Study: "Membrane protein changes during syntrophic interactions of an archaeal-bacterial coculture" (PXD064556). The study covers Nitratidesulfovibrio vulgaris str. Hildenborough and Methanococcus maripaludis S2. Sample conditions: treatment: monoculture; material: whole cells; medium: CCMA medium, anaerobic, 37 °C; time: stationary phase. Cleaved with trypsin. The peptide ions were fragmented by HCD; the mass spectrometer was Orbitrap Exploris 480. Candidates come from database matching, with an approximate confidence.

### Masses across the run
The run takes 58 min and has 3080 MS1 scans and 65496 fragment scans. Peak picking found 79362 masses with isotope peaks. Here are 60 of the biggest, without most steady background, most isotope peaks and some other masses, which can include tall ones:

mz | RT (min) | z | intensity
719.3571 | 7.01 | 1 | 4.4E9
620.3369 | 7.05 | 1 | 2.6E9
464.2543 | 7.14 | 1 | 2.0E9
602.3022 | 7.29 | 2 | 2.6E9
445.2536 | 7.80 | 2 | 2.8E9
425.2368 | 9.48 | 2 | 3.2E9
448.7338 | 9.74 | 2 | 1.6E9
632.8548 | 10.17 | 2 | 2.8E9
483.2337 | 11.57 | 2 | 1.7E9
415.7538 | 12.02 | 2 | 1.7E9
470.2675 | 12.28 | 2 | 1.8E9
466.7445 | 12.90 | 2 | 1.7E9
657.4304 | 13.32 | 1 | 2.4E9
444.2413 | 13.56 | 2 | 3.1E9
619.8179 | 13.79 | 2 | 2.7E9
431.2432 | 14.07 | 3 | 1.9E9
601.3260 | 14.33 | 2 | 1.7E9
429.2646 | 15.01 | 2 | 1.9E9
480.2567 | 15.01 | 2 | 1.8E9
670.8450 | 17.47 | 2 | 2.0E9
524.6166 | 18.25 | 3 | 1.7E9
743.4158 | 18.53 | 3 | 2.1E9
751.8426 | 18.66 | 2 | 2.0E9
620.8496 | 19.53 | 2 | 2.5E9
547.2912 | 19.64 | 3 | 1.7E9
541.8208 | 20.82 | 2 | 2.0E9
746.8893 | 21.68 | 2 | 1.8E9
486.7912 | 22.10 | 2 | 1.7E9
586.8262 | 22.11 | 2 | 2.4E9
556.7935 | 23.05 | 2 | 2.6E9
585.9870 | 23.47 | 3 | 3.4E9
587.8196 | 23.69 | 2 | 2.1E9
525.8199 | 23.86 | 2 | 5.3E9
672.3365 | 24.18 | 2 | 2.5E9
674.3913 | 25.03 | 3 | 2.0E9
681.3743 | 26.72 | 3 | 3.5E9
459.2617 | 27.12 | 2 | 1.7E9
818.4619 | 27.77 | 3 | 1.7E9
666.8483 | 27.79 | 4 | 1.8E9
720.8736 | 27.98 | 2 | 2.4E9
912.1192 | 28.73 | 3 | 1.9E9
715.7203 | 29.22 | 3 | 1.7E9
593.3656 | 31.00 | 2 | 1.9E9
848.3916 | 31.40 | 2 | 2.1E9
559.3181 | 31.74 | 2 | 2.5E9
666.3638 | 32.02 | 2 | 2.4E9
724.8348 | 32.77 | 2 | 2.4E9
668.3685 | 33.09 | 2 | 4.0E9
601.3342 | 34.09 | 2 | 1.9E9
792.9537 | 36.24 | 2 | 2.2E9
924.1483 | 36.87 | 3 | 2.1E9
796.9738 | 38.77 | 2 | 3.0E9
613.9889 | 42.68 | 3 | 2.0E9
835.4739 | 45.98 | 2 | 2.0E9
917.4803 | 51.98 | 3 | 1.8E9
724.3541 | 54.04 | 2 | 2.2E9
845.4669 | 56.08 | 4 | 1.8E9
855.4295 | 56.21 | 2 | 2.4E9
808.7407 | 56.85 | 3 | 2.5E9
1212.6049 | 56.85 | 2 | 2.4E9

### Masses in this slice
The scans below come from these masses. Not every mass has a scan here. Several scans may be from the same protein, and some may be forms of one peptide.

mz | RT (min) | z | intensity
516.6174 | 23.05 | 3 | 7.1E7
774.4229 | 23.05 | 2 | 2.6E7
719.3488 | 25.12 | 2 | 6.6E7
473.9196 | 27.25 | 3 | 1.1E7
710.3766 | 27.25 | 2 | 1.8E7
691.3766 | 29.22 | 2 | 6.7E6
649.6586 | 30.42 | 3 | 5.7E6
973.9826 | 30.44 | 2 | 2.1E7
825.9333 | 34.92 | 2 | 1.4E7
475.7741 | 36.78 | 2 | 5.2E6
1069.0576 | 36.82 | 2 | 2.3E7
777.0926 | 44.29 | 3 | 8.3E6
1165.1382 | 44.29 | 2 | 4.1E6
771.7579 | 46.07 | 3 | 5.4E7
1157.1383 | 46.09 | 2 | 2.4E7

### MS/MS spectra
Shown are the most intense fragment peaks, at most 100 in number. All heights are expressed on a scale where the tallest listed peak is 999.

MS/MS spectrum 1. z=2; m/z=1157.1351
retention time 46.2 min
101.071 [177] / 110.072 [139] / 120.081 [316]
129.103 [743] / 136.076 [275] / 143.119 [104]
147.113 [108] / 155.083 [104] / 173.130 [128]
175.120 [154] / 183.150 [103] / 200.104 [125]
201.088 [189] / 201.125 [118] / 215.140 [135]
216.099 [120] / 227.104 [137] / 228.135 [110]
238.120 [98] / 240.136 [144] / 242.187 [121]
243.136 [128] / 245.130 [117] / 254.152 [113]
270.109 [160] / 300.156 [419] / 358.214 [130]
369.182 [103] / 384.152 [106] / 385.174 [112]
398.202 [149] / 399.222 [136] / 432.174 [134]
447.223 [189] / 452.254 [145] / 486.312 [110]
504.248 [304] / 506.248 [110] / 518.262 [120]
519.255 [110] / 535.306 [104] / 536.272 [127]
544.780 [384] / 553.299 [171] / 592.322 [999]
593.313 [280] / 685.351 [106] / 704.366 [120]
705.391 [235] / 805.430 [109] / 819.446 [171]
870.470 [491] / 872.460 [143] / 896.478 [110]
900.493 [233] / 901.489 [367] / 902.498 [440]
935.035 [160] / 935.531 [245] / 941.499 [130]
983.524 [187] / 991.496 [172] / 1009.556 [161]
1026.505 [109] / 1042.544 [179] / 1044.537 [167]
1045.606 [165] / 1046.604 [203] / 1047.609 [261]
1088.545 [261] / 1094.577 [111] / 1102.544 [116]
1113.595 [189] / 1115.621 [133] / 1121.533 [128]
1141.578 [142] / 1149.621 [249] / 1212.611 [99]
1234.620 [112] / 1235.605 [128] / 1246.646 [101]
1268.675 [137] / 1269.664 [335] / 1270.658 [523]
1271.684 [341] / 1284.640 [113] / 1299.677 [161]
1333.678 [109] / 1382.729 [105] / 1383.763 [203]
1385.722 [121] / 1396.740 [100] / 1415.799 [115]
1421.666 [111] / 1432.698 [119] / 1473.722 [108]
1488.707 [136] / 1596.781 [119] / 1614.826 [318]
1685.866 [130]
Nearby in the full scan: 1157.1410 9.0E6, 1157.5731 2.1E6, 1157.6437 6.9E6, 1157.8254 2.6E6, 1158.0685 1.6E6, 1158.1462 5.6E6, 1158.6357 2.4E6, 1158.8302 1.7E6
Likeliest peptide: EAVFPFLKLPGVDPVLSPEMK
Estimated confidence: good
Protein: Carbamoyl phosphate synthase large chain (carB, Q6LYH8)
Annotation:
  120.081 imm. F
  129.103 y(1)-H2O
  147.113 y(1)
  201.088 b(2)
  300.156 b(3)
  447.223 b(4)
  504.248 y(4)
  704.366 y(6)
  900.493 y(8)
  1009.556 b(19)-H2O++
  1045.606 b(9)
  1046.604 b(9) isotope
  1047.609 b(9) 2nd isotope
  1268.675 y(12)
  1396.740 b(13)-NH3

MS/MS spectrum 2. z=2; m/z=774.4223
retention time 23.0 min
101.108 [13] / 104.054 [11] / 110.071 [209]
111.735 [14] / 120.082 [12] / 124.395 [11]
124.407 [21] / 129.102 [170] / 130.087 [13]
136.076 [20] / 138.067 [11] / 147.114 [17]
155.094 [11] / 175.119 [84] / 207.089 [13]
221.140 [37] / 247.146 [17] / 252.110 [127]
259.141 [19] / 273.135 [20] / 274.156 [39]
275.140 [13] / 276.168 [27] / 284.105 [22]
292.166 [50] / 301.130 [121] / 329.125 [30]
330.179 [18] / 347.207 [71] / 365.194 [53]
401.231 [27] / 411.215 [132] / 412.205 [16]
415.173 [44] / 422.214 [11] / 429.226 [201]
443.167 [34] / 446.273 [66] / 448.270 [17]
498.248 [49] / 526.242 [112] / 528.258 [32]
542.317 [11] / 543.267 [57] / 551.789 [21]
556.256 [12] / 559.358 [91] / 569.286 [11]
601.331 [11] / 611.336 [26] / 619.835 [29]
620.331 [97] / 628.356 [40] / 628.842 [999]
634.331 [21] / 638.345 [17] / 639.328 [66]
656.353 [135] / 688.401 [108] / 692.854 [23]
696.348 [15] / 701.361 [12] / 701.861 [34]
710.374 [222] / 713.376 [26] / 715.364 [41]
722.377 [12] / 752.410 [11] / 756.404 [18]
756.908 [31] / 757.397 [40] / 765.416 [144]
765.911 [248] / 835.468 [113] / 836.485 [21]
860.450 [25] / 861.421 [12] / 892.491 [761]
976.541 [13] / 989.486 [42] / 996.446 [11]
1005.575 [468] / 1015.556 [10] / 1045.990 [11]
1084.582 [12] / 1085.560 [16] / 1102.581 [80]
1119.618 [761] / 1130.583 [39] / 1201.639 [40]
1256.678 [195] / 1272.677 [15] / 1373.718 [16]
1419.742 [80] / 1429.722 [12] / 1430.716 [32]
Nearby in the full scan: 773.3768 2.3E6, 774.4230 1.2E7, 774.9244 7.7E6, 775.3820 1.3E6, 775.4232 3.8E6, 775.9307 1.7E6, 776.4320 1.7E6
Likeliest peptide: KYHNLGFEIVATR
Estimated confidence: firm
Protein: Carbamoyl phosphate synthase large chain (carB, Q6LYH8)
Annotation:
  101.108 a(1)
  110.071 imm. H
  120.082 imm. F
  136.076 imm. Y
  175.119 y(1)
  252.110 internal HN
  259.141 y(2)-NH3
  273.135 internal YH-CO
  274.156 b(2)-H2O
  275.140 b(2)-NH3
  276.168 y(2)
  292.166 b(2)
  301.130 internal YH
  330.179 y(3)-NH3
  347.207 y(3)
  365.194 internal HNL
  401.231 a(3)
  411.215 b(3)-H2O
  415.173 internal YHN
  422.214 b(7)-NH3++
  429.226 b(3)
  446.273 y(4)
  526.242 b(4)-NH3
  528.258 internal YHNL
  543.267 b(4)
  551.789 b(9)++
  559.358 y(5)
  619.835 y(11)-H2O++
  620.331 y(11)-NH3++
  628.356 a(5)
  628.842 y(11)++
  638.345 b(5)-H2O
  639.328 b(5)-NH3
  656.353 b(5)
  688.401 y(6)
  696.348 b(6)-NH3
  701.861 y(12)-NH3++
  710.374 y(12)++
  713.376 b(6)
  765.416 p-H2O++
  765.911 p-NH3++
  835.468 y(7)
  860.450 b(7)
  892.491 y(8)
  989.486 b(8)
  1005.575 y(9)
  1119.618 y(10)
  1201.639 b(10)
  1256.678 y(11)
  1272.677 b(11)
  1373.718 b(12)
  1419.742 y(12)

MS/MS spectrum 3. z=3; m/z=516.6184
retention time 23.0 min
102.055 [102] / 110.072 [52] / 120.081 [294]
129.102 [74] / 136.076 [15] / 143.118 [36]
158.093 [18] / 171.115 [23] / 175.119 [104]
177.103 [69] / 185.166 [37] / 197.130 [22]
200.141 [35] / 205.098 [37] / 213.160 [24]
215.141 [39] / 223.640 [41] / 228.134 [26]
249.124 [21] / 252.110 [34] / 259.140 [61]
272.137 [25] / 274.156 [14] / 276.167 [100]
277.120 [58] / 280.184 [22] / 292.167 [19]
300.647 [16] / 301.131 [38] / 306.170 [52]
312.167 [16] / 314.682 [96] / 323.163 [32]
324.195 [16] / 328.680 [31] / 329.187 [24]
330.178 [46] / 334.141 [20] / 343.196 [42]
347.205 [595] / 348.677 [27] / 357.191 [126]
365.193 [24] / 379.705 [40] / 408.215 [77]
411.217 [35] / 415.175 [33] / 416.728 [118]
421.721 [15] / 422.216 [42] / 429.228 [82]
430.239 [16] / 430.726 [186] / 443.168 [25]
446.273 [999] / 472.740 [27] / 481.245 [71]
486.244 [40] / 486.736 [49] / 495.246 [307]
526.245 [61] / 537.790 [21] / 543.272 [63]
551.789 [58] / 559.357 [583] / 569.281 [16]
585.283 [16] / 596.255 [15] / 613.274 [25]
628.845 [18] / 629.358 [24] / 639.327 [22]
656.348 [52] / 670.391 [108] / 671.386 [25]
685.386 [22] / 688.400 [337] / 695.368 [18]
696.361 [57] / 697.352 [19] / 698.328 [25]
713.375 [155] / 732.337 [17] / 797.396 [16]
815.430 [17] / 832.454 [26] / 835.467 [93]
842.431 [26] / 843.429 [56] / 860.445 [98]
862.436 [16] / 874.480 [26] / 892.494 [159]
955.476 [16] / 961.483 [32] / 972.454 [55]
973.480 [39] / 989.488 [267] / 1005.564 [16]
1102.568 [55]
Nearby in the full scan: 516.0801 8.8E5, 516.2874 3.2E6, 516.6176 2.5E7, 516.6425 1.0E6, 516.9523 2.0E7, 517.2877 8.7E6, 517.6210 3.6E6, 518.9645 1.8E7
Same neutral mass as scan 2, at another charge and at about the same time. Shared peaks include scan 2's y(2), y(3), y(4), y(5), y(6), y(7), y(8) and y(11)++.
Likeliest peptide: KYHNLGFEIVATR
Estimated confidence: firm
Protein: Carbamoyl phosphate synthase large chain (carB, Q6LYH8)
Annotation:
  102.055 imm. E
  110.072 imm. H
  120.081 imm. F
  136.076 imm. Y
  143.118 internal LG-CO
  158.093 y(1)-NH3
  171.115 internal LG
  175.119 y(1)
  177.103 internal GF-CO
  185.166 internal IV-CO
  200.141 internal NL-CO
  205.098 internal GF
  213.160 internal IV
  223.640 y(4)++
  228.134 internal NL
  249.124 internal FE-CO
  252.110 internal HN
  259.140 y(2)-NH3
  272.137 b(4)++
  274.156 b(2)-H2O
  276.167 y(2)
  277.120 internal FE
  280.184 y(5)++
  292.167 b(2)
  301.131 internal YH
  328.680 b(5)++
  330.178 y(3)-NH3
  334.141 internal GFE
  347.205 y(3)
  348.677 b(6)-NH3++
  357.191 b(6)++
  365.193 internal HNL
  411.217 b(3)-H2O
  415.175 internal YHN
  421.721 b(7)-H2O++
  422.216 b(7)-NH3++
  429.228 b(3)
  430.726 b(7)++
  446.273 y(4)
  486.244 b(8)-H2O++
  486.736 b(8)-NH3++
  495.246 b(8)++
  526.245 b(4)-NH3
  543.272 b(4)
  551.789 b(9)++
  559.357 y(5)
  628.845 y(11)++
  639.327 b(5)-NH3
  656.348 b(5)
  670.391 y(6)-H2O
  688.400 y(6)
  695.368 b(6)-H2O
  713.375 b(6)
  832.454 a(7)
  835.467 y(7)
  842.431 b(7)-H2O
  860.445 b(7)
  874.480 y(8)-H2O
  892.494 y(8)
  972.454 b(8)-NH3
  989.488 b(8)
  1102.568 b(9)

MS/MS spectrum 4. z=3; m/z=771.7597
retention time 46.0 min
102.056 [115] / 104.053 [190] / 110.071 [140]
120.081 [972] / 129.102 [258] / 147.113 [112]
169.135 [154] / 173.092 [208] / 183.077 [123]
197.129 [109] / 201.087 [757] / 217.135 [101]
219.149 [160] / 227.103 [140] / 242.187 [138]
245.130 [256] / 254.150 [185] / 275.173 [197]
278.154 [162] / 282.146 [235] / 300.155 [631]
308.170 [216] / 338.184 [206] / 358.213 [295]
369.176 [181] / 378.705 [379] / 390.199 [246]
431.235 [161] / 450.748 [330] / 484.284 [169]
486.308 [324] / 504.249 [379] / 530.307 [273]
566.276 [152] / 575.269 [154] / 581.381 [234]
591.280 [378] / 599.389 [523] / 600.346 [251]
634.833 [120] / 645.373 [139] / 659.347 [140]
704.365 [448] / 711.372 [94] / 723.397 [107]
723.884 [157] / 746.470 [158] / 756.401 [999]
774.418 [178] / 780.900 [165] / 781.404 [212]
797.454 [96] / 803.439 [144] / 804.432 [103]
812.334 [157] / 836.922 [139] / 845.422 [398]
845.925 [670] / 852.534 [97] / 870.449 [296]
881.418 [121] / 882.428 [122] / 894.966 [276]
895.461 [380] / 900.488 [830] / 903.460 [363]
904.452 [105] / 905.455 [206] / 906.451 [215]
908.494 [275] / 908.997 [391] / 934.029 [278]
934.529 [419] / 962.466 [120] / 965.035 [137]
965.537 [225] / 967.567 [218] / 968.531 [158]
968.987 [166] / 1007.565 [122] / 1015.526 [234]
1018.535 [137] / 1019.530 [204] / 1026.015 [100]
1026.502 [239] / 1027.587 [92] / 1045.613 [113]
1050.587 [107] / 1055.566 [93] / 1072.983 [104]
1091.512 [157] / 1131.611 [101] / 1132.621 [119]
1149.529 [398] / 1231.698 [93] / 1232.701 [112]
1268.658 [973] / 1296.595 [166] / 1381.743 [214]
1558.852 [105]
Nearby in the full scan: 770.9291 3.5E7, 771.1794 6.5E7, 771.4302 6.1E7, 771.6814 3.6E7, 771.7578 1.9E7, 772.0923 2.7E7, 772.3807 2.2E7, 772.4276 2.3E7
Same neutral mass as scan 1, in a different charge state and at about the same time. Shared peaks include scan 1's b(2), b(3), b(9), y(1), y(4), y(6), y(8) and y(12).
Likeliest peptide: EAVFPFLKLPGVDPVLSPEMK
Estimated confidence: firm
Protein: Carbamoyl phosphate synthase large chain (carB, Q6LYH8)
Annotation:
  102.056 a(1)
  104.053 imm. M
  120.081 imm. F
  129.102 y(1)-H2O
  147.113 y(1)
  173.092 a(2)
  183.077 b(2)-H2O
  201.087 b(2)
  254.150 internal PGV
  278.154 y(2)
  282.146 b(3)-H2O
  300.155 b(3)
  358.213 internal PFL
  369.176 internal PGVD
  450.748 y(8)++
  486.308 internal PFLK
  504.249 y(4)
  591.280 y(5)
  599.389 internal PFLKL
  600.346 b(11)++
  634.833 y(12)++
  704.365 y(6)
  803.439 y(7)
  804.432 b(7)
  900.488 y(8)
  934.029 y(17)++
  934.529 y(17)++ isotope
  1007.565 y(18)++
  1015.526 y(9)
  1027.587 b(9)-H2O
  1045.613 b(9)
  1268.658 y(12)
  1381.743 y(13)
Further peaks fit a co-eluting peptide: GLHPSGLQDILVNNVKELVALNPEVQGAR (4+, m/z 770.93): b(3) 308.170, y(4) 431.235, y(5) 530.307, y(6) 659.347, y(7) 756.401, y(8) 870.449, b(9) 905.455, b(10) 1018.535, b(11) 1131.611

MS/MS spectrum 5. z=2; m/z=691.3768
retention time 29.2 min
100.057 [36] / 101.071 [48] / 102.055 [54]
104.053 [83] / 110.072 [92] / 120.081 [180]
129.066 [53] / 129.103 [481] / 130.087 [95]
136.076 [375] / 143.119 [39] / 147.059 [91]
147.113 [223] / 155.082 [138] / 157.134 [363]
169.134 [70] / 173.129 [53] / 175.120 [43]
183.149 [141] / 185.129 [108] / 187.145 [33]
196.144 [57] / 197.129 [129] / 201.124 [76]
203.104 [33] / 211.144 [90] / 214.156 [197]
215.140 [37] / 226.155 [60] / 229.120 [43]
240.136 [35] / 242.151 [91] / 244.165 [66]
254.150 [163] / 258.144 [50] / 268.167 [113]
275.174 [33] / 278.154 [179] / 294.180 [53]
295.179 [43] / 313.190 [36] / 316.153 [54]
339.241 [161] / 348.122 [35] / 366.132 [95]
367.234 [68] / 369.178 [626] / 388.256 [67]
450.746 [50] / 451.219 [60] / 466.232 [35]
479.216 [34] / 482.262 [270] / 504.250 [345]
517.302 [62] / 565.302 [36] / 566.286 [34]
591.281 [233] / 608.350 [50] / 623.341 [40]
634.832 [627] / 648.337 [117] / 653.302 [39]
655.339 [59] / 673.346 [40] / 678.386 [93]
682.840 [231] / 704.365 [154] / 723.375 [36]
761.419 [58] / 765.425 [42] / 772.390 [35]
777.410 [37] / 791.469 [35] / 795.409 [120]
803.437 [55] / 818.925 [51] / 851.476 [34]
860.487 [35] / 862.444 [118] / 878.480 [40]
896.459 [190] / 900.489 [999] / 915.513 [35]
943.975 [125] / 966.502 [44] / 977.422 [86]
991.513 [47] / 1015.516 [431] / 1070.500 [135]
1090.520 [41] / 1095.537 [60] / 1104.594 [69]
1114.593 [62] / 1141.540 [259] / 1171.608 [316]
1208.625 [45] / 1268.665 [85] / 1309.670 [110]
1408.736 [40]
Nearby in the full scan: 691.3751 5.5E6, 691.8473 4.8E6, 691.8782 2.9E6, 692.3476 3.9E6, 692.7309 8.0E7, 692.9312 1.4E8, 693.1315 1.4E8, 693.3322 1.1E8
Compared with scan 1, the neutral mass is about 931.52 Da lighter. The peaks in common include that scan's y(1), y(4), y(6), y(8) and y(12).
Likeliest peptide: LPGVDPVLSPEMK
Estimated confidence: firm
Protein: Carbamoyl phosphate synthase large chain (carB, Q6LYH8)
Annotation:
  102.055 imm. E
  104.053 imm. M
  129.103 y(1)-H2O
  130.087 y(1)-NH3
  147.113 y(1)
  155.082 internal PG
  169.134 internal PV-CO
  173.129 internal LS-CO
  183.149 a(2)
  197.129 internal PV
  201.124 internal LS
  211.144 b(2)
  254.150 internal PGV
  268.167 b(3)
  278.154 y(2)
  339.241 a(4)
  367.234 b(4)
  369.178 internal PGVD
  450.746 y(8)++
  466.232 internal PGVDP
  482.262 b(5)
  504.250 y(4)
  565.302 internal PGVDPV
  591.281 y(5)
  623.341 internal PVLSPE
  634.832 y(12)++
  678.386 b(7)
  704.365 y(6)
  791.469 b(8)
  803.437 y(7)
  860.487 b(9)-H2O
  900.489 y(8)
  1015.516 y(9)
  1104.594 b(11)
  1114.593 y(10)
  1171.608 y(11)
  1268.665 y(12)

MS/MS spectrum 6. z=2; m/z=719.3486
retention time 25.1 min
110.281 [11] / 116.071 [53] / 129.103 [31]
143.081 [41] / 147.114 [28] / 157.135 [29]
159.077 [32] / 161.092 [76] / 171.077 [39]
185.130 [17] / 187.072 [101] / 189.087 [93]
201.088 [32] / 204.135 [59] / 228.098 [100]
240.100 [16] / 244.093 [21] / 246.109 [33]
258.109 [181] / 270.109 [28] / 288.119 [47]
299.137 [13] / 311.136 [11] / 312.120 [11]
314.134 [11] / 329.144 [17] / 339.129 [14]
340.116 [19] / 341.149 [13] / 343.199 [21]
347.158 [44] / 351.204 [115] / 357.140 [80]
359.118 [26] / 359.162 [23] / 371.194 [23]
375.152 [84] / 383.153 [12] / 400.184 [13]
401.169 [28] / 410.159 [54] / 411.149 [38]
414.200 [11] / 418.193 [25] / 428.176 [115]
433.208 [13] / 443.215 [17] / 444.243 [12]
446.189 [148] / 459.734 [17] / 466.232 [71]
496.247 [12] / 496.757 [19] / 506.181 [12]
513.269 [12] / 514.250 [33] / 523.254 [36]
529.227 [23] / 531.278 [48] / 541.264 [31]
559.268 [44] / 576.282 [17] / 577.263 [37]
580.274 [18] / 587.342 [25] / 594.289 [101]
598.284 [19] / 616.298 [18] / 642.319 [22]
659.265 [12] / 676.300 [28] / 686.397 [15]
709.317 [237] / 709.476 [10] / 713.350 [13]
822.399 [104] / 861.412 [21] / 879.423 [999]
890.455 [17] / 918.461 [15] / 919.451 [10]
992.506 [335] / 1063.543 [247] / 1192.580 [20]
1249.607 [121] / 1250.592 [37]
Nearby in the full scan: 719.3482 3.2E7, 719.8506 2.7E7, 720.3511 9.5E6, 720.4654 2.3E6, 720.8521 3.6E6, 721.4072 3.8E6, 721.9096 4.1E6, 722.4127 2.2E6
Likeliest peptide: STGEAIGIDQDFGK
Estimated confidence: firm
Protein: Carbamoyl phosphate synthase large chain (carB, Q6LYH8)
Annotation:
  129.103 y(1)-H2O
  147.114 y(1)
  157.135 internal AI-CO
  159.077 internal TG
  161.092 a(2)
  171.077 b(2)-H2O
  185.130 internal AI
  187.072 internal GE
  189.087 b(2)
  201.088 internal EA
  204.135 y(2)
  228.098 b(3)-H2O
  240.100 internal GEA-H2O
  244.093 internal DQ
  246.109 b(3)
  258.109 internal GEA
  270.109 internal TGE-H2O
  288.119 internal TGE
  347.158 a(4)
  351.204 y(3)
  357.140 b(4)-H2O
  359.118 internal DQD
  371.194 internal GEAI
  375.152 b(4)
  414.200 internal GIDQ
  418.193 a(5)
  428.176 b(5)-H2O
  446.189 b(5)
  466.232 y(4)
  496.757 y(9)++
  531.278 a(6)
  541.264 b(6)-H2O
  559.268 b(6)
  576.282 y(5)-H2O
  577.263 y(5)-NH3
  594.289 y(5)
  598.284 b(7)-H2O
  616.298 b(7)
  709.317 y(6)
  822.399 y(7)
  861.412 y(8)-H2O
  879.423 y(8)
  992.506 y(9)
  1063.543 y(10)
  1192.580 y(11)
  1249.607 y(12)

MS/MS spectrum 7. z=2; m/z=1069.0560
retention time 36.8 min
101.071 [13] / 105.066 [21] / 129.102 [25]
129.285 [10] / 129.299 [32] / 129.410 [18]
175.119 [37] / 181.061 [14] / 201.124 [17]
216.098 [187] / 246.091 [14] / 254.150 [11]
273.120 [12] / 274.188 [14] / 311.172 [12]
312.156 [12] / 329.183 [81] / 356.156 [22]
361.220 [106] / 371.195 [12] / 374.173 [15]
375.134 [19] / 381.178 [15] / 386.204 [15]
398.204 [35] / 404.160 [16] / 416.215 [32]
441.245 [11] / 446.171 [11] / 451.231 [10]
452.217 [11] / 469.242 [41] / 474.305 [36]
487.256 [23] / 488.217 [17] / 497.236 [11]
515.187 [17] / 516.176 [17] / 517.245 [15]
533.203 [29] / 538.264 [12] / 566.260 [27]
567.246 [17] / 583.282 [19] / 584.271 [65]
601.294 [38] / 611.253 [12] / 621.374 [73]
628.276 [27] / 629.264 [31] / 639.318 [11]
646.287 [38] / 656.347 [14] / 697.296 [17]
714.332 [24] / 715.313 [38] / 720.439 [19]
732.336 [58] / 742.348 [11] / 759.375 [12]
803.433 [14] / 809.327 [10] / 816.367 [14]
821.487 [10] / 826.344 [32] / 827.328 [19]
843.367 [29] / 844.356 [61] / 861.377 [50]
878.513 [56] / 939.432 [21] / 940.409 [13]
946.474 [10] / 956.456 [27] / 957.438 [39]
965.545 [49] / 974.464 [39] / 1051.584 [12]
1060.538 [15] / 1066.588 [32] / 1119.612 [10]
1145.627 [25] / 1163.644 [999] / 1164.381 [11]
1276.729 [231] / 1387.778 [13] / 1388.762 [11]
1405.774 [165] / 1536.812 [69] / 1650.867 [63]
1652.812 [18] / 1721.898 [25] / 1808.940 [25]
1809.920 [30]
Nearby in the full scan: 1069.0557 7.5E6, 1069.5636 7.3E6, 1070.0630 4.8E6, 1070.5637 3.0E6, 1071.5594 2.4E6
Likeliest peptide: SQLSANMELPTSGTVFISVR
Estimated confidence: firm
Protein: Carbamoyl phosphate synthase large chain (carB, Q6LYH8)
Annotation:
  101.071 imm. Q
  175.119 y(1)
  201.124 internal LS
  216.098 b(2)
  246.091 internal NM
  273.120 internal SAN
  274.188 y(2)
  311.172 b(3)-H2O
  312.156 b(3)-NH3
  329.183 b(3)
  361.220 y(3)
  374.173 internal MEL
  375.134 internal NME
  386.204 internal LSAN
  398.204 b(4)-H2O
  404.160 internal SANM
  416.215 b(4)
  446.171 internal ANME
  469.242 b(5)-H2O
  474.305 y(4)
  487.256 b(5)
  488.217 internal NMEL
  583.282 b(6)-H2O
  584.271 b(6)-NH3
  601.294 b(6)
  621.374 y(5)
  714.332 b(7)-H2O
  715.313 b(7)-NH3
  720.439 y(6)
  732.336 b(7)
  821.487 y(7)
  843.367 b(8)-H2O
  844.356 b(8)-NH3
  861.377 b(8)
  878.513 y(8)
  946.474 a(9)
  956.456 b(9)-H2O
  957.438 b(9)-NH3
  965.545 y(9)
  974.464 b(9)
  1060.538 p-NH3++
  1066.588 y(10)
  1145.627 y(11)-H2O
  1163.644 y(11)
  1276.729 y(12)
  1405.774 y(13)
  1536.812 y(14)
  1650.867 y(15)
  1721.898 y(16)
  1808.940 y(17)

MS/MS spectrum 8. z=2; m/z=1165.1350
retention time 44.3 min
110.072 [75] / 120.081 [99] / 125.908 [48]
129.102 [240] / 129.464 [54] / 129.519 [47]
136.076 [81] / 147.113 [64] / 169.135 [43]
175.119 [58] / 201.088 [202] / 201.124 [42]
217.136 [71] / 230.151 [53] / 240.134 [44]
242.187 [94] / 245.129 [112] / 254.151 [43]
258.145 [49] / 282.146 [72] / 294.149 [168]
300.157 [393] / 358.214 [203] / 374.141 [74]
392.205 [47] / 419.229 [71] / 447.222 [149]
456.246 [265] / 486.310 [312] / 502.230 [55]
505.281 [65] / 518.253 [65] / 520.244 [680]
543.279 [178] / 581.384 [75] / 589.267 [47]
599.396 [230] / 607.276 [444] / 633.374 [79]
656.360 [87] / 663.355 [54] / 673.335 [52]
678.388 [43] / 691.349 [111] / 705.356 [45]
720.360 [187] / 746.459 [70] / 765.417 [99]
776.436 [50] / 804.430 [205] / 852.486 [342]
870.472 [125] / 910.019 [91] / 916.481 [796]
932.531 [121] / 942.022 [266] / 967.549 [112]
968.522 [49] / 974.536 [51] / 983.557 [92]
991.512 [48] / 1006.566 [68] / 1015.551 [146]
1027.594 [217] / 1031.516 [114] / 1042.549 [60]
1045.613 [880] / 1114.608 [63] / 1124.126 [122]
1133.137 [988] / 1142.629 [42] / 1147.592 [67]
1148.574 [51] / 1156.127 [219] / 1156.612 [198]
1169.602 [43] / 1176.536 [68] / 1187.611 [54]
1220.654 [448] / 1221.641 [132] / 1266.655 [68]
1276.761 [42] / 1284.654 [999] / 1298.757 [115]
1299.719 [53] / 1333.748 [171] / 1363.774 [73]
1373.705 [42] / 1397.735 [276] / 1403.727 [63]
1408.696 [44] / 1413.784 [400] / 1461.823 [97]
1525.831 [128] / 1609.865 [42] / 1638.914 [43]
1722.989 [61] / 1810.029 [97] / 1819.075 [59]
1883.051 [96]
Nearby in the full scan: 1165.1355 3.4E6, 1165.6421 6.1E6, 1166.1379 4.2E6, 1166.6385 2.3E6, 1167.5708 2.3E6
Relative to scan 4, this peptide measures about 16.00 Da heavier. The peaks in common include that scan's b(2), b(3), b(7), b(9) and y(1). Moved by the same mass: scan 4's y(2) to 294.149, y(4) to 520.244, y(5) to 607.276, y(6) to 720.360, y(8) to 916.481.
Likeliest peptide: EAVFPFLKLPGVDPVLSPEM(ox)K
Estimated confidence: firm
Protein: Carbamoyl phosphate synthase large chain (carB, Q6LYH8)
Annotation:
  120.081 imm. F
  129.102 y(1)-H2O
  147.113 y(1)
  201.088 b(2)
  201.124 internal LS
  217.136 internal FP-CO
  230.151 y(2)-CH4SO
  242.187 internal LK
  245.129 internal FP
  254.151 internal PGV
  282.146 b(3)-H2O
  294.149 y(2)
  300.157 b(3)
  358.214 internal PFL
  374.141 internal PEM(ox)
  419.229 a(4)
  447.222 b(4)
  456.246 y(4)-CH4SO
  486.310 internal PFLK
  502.230 y(4)-H2O
  505.281 internal FPFL
  520.244 y(4)
  543.279 y(5)-CH4SO
  589.267 y(5)-H2O
  599.396 internal PFLKL
  607.276 y(5)
  656.360 y(6)-CH4SO
  663.355 a(6)
  673.335 b(6)-H2O
  691.349 b(6)
  720.360 y(6)
  776.436 a(7)
  804.430 b(7)
  852.486 y(8)-CH4SO
  910.019 y(17)-CH4SO++
  916.481 y(8)
  932.531 b(8)
  942.022 y(17)++
  983.557 y(18)-CH4SO++
  1006.566 y(18)-H2O++
  1015.551 y(18)++
  1027.594 b(9)-H2O
  1031.516 y(9)
  1045.613 b(9)
  1133.137 p-CH4SO++
  1156.127 p-H2O++
  1156.612 p-NH3++
  1169.602 y(11)-H2O
  1187.611 y(11)
  1220.654 y(12)-CH4SO
  1266.655 y(12)-H2O
  1284.654 y(12)
  1298.757 b(12)
  1333.748 y(13)-CH4SO
  1397.735 y(13)
  1413.784 b(13)
  1525.831 y(14)
  1638.914 y(15)
  1722.989 b(16)
  1810.029 b(17)
  1883.051 y(17)

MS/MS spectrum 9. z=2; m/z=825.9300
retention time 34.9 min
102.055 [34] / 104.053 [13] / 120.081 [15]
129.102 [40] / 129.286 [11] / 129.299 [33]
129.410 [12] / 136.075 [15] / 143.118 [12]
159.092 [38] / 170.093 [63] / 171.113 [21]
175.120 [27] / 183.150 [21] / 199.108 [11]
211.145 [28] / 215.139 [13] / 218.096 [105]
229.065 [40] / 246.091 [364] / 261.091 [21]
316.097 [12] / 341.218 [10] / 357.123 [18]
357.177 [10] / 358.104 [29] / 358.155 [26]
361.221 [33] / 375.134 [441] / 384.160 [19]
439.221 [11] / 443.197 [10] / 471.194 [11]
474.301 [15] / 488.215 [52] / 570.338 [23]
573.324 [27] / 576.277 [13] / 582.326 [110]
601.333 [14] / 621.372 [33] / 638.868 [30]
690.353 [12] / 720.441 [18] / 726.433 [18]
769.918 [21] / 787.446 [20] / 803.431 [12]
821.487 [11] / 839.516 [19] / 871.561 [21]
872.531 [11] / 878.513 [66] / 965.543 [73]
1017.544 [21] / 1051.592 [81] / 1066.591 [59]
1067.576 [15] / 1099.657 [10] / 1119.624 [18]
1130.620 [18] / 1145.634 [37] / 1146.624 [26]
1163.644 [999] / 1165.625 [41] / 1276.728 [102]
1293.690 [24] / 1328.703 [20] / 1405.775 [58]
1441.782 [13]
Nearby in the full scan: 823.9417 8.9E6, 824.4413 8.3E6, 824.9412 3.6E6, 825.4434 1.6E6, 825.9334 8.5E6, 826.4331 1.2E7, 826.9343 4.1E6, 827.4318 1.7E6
Against scan 7, this peptide measures about 486.25 Da lighter. Recurring here: that scan's y(6), y(7), y(8), y(9), y(10), y(11), y(12) and y(13). Moved by the same mass: scan 7's b(7) to 246.091 (b(2) here), b(8) to 375.134 (b(3) here), b(9) to 488.215 (b(4) here).
Likeliest peptide: NMELPTSGTVFISVR
Estimated confidence: firm
Protein: Carbamoyl phosphate synthase large chain (carB, Q6LYH8)
Annotation:
  102.055 imm. E
  104.053 imm. M
  120.081 imm. F
  171.113 internal PT-CO
  175.120 y(1)
  183.150 internal LP-CO
  199.108 internal PT
  211.145 internal LP
  218.096 a(2)
  229.065 b(2)-NH3
  246.091 b(2)
  261.091 internal ME
  357.123 b(3)-H2O
  358.104 b(3)-NH3
  361.221 y(3)
  375.134 b(3)
  471.194 b(4)-NH3
  474.301 y(4)
  488.215 b(4)
  573.324 y(11)-H2O++
  582.326 y(11)++
  621.372 y(5)
  638.868 y(12)++
  720.441 y(6)
  821.487 y(7)
  878.513 y(8)
  965.543 y(9)
  1066.591 y(10)
  1145.634 y(11)-H2O
  1146.624 y(11)-NH3
  1163.644 y(11)
  1276.728 y(12)
  1405.775 y(13)

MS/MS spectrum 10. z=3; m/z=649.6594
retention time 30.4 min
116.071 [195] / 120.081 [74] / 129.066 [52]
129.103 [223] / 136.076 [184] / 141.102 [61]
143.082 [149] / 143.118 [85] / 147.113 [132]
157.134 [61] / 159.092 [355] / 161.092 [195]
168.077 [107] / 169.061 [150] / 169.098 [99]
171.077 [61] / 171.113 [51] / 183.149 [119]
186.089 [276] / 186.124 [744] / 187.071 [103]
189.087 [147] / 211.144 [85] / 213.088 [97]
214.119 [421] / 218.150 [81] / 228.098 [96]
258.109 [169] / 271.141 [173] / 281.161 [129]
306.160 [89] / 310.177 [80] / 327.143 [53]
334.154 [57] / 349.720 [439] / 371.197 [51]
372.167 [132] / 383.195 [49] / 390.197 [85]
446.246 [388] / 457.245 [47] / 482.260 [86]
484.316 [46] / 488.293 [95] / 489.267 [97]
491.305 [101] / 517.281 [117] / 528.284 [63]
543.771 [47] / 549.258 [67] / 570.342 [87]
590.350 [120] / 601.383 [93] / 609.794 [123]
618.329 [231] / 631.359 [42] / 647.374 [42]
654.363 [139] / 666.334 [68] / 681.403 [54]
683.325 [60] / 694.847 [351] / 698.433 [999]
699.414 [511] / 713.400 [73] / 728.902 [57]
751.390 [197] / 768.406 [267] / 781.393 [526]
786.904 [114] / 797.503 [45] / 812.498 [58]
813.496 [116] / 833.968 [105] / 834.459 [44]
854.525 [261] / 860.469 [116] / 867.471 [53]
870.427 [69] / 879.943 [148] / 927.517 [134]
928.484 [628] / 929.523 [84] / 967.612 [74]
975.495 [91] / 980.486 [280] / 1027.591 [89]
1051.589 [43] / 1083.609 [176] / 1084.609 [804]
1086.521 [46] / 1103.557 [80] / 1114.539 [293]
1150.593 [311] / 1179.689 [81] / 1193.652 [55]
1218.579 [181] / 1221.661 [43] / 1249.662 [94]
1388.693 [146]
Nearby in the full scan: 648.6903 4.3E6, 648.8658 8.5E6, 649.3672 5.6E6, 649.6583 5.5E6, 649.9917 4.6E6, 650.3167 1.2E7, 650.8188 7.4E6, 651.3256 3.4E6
Relative to scan 6, the neutral mass is about 509.27 Da heavier. Shared peaks include scan 6's b(2) and y(1). Shifted by that mass: that scan's y(2) to 713.400 (y(6) here), y(3) to 860.469 (y(7) here), y(4) to 975.495 (y(8) here), y(5) to 1103.557 (y(9) here), y(6) to 1218.579 (y(10) here).
Likeliest peptide: STGEAIGIDQDFGKAFYK
Estimated confidence: firm
Protein: Carbamoyl phosphate synthase large chain (carB, Q6LYH8)
Annotation:
  120.081 imm. F
  129.103 y(1)-H2O
  136.076 imm. Y
  147.113 y(1)
  161.092 a(2)
  171.077 b(2)-H2O
  189.087 b(2)
  228.098 b(3)-H2O
  310.177 y(2)
  457.245 y(3)
  528.284 y(4)
  543.771 y(9)-NH3++
  609.794 y(10)++
  666.334 y(11)++
  694.847 y(12)++
  713.400 y(6)
  751.390 y(13)++
  786.904 y(14)++
  860.469 y(7)
  879.943 y(16)++
  975.495 y(8)
  1086.521 y(9)-NH3
  1103.557 y(9)
  1218.579 y(10)
  1388.693 y(12)
Further peaks fit a co-eluting peptide: GQWFYTAPMAK (2+, m/z 650.32): b(2) 186.089, y(2) 218.150, b(3) 372.167, y(4) 446.246, y(5) 517.281, y(6) 618.329, y(7) 781.393, y(9) 1114.539

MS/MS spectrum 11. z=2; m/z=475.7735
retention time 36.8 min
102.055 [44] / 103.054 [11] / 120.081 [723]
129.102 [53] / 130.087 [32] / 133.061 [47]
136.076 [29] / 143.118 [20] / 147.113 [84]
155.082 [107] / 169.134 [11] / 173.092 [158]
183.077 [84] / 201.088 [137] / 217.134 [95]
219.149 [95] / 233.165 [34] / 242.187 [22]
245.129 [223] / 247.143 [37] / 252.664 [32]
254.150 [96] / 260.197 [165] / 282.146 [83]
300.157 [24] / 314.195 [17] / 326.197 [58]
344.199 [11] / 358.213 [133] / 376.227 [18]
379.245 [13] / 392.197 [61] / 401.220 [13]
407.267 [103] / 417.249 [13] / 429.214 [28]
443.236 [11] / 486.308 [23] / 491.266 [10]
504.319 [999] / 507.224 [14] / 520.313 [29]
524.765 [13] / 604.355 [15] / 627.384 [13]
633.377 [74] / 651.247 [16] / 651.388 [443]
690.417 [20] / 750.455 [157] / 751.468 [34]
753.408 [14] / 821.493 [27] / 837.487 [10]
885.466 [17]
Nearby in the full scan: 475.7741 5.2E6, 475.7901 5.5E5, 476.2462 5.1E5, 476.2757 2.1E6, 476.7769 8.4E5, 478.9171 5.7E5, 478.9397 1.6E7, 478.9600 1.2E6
Against scan 1, this peptide measures about 1362.72 Da lighter. Shared peaks include scan 1's b(2), b(3) and y(1).
Likeliest peptide: EAVFPFLK
Estimated confidence: firm
Protein: Carbamoyl phosphate synthase large chain (carB, Q6LYH8)
Annotation:
  102.055 a(1)
  120.081 imm. F
  129.102 y(1)-H2O
  130.087 y(1)-NH3
  147.113 y(1)
  173.092 a(2)
  183.077 b(2)-H2O
  201.088 b(2)
  217.134 internal FP-CO
  219.149 internal VF-CO
  242.187 y(2)-H2O
  245.129 internal FP
  247.143 internal VF
  252.664 y(4)++
  260.197 y(2)
  282.146 b(3)-H2O
  300.157 b(3)
  326.197 y(5)++
  344.199 internal VFP
  358.213 internal PFL
  392.197 internal FPF
  407.267 y(3)
  429.214 b(4)-H2O
  486.308 y(4)-H2O
  491.266 internal VFPF
  504.319 y(4)
  651.388 y(5)
  750.455 y(6)
  821.493 y(7)

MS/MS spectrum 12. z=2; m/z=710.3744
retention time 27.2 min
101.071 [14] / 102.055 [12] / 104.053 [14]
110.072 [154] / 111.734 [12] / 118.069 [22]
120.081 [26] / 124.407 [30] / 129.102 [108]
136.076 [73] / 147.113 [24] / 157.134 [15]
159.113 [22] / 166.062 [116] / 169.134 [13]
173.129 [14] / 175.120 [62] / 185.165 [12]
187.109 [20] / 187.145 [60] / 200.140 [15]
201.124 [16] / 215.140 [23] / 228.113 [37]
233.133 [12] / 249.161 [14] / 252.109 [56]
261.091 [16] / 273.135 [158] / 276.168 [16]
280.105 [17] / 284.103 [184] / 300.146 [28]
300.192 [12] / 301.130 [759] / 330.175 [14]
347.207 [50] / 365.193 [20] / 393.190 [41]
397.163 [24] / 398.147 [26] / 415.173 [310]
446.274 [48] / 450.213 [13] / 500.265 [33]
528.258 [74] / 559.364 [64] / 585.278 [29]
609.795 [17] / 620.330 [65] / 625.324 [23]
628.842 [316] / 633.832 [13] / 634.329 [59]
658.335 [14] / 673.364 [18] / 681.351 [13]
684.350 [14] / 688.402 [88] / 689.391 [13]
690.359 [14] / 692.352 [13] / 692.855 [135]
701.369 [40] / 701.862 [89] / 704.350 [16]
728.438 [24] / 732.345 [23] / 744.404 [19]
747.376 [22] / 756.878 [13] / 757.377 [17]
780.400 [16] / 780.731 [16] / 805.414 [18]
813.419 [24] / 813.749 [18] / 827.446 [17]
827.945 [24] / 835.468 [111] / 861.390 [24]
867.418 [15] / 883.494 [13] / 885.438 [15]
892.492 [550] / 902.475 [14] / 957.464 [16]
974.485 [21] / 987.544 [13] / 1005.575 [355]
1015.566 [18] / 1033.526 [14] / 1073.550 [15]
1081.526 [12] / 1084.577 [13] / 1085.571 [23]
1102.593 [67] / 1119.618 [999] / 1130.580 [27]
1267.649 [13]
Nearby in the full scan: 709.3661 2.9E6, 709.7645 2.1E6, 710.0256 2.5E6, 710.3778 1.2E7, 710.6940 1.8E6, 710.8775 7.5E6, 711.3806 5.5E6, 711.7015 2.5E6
Against scan 2, the neutral mass is about 128.10 Da lighter. The peaks in common include scan 2's y(4), y(5), y(6), y(7), y(8), y(9), y(10) and y(11)++. Moved by the same mass: that scan's b(3) to 301.130 (b(2) here), b(4) to 415.173 (b(3) here), b(5) to 528.258 (b(4) here), b(6) to 585.278 (b(5) here), b(7) to 732.345 (b(6) here).
Likeliest peptide: YHNLGFEIVATR
Estimated confidence: firm
Protein: Carbamoyl phosphate synthase large chain (carB, Q6LYH8)
Annotation:
  102.055 imm. E
  110.072 imm. H
  120.081 imm. F
  136.076 imm. Y
  175.120 y(1)
  252.109 internal HN
  273.135 a(2)
  276.168 y(2)
  301.130 b(2)
  330.175 y(3)-NH3
  347.207 y(3)
  365.193 internal HNL
  397.163 b(3)-H2O
  398.147 b(3)-NH3
  415.173 b(3)
  446.274 y(4)
  500.265 a(4)
  528.258 b(4)
  559.364 y(5)
  585.278 b(5)
  620.330 y(11)-NH3++
  628.842 y(11)++
  688.402 y(6)
  701.369 p-H2O++
  701.862 p-NH3++
  704.350 a(6)
  732.345 b(6)
  835.468 y(7)
  861.390 b(7)
  892.492 y(8)
  974.485 b(8)
  1005.575 y(9)
  1073.550 b(9)
  1102.593 y(10)-NH3
  1119.618 y(10)

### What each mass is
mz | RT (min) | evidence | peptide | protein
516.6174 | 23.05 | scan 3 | KYHNLGFEIVATR | carB
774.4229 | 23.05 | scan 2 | KYHNLGFEIVATR | carB
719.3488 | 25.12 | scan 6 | STGEAIGIDQDFGK | carB
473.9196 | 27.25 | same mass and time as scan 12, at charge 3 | YHNLGFEIVATR | carB
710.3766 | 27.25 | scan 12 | YHNLGFEIVATR | carB
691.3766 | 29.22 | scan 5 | LPGVDPVLSPEMK | carB
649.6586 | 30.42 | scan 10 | STGEAIGIDQDFGKAFYK | carB
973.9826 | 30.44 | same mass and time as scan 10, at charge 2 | STGEAIGIDQDFGKAFYK | carB
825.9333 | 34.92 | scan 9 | NMELPTSGTVFISVR | carB
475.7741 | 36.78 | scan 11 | EAVFPFLK | carB
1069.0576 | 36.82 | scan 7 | SQLSANMELPTSGTVFISVR | carB
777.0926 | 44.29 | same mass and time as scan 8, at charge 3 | EAVFPFLKLPGVDPVLSPEM(ox)K | carB
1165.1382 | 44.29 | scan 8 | EAVFPFLKLPGVDPVLSPEM(ox)K | carB
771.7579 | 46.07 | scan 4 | EAVFPFLKLPGVDPVLSPEMK | carB
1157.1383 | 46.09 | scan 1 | EAVFPFLKLPGVDPVLSPEMK | carB

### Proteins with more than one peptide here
- Scans 1, 2, 3, 4, 5, 6, 7, 8, 9, 10, 11 and 12: 9 peptides of Carbamoyl phosphate synthase large chain (carB, Q6LYH8). These scans cover residues 900-958 and 971-983 of its 1081 residues.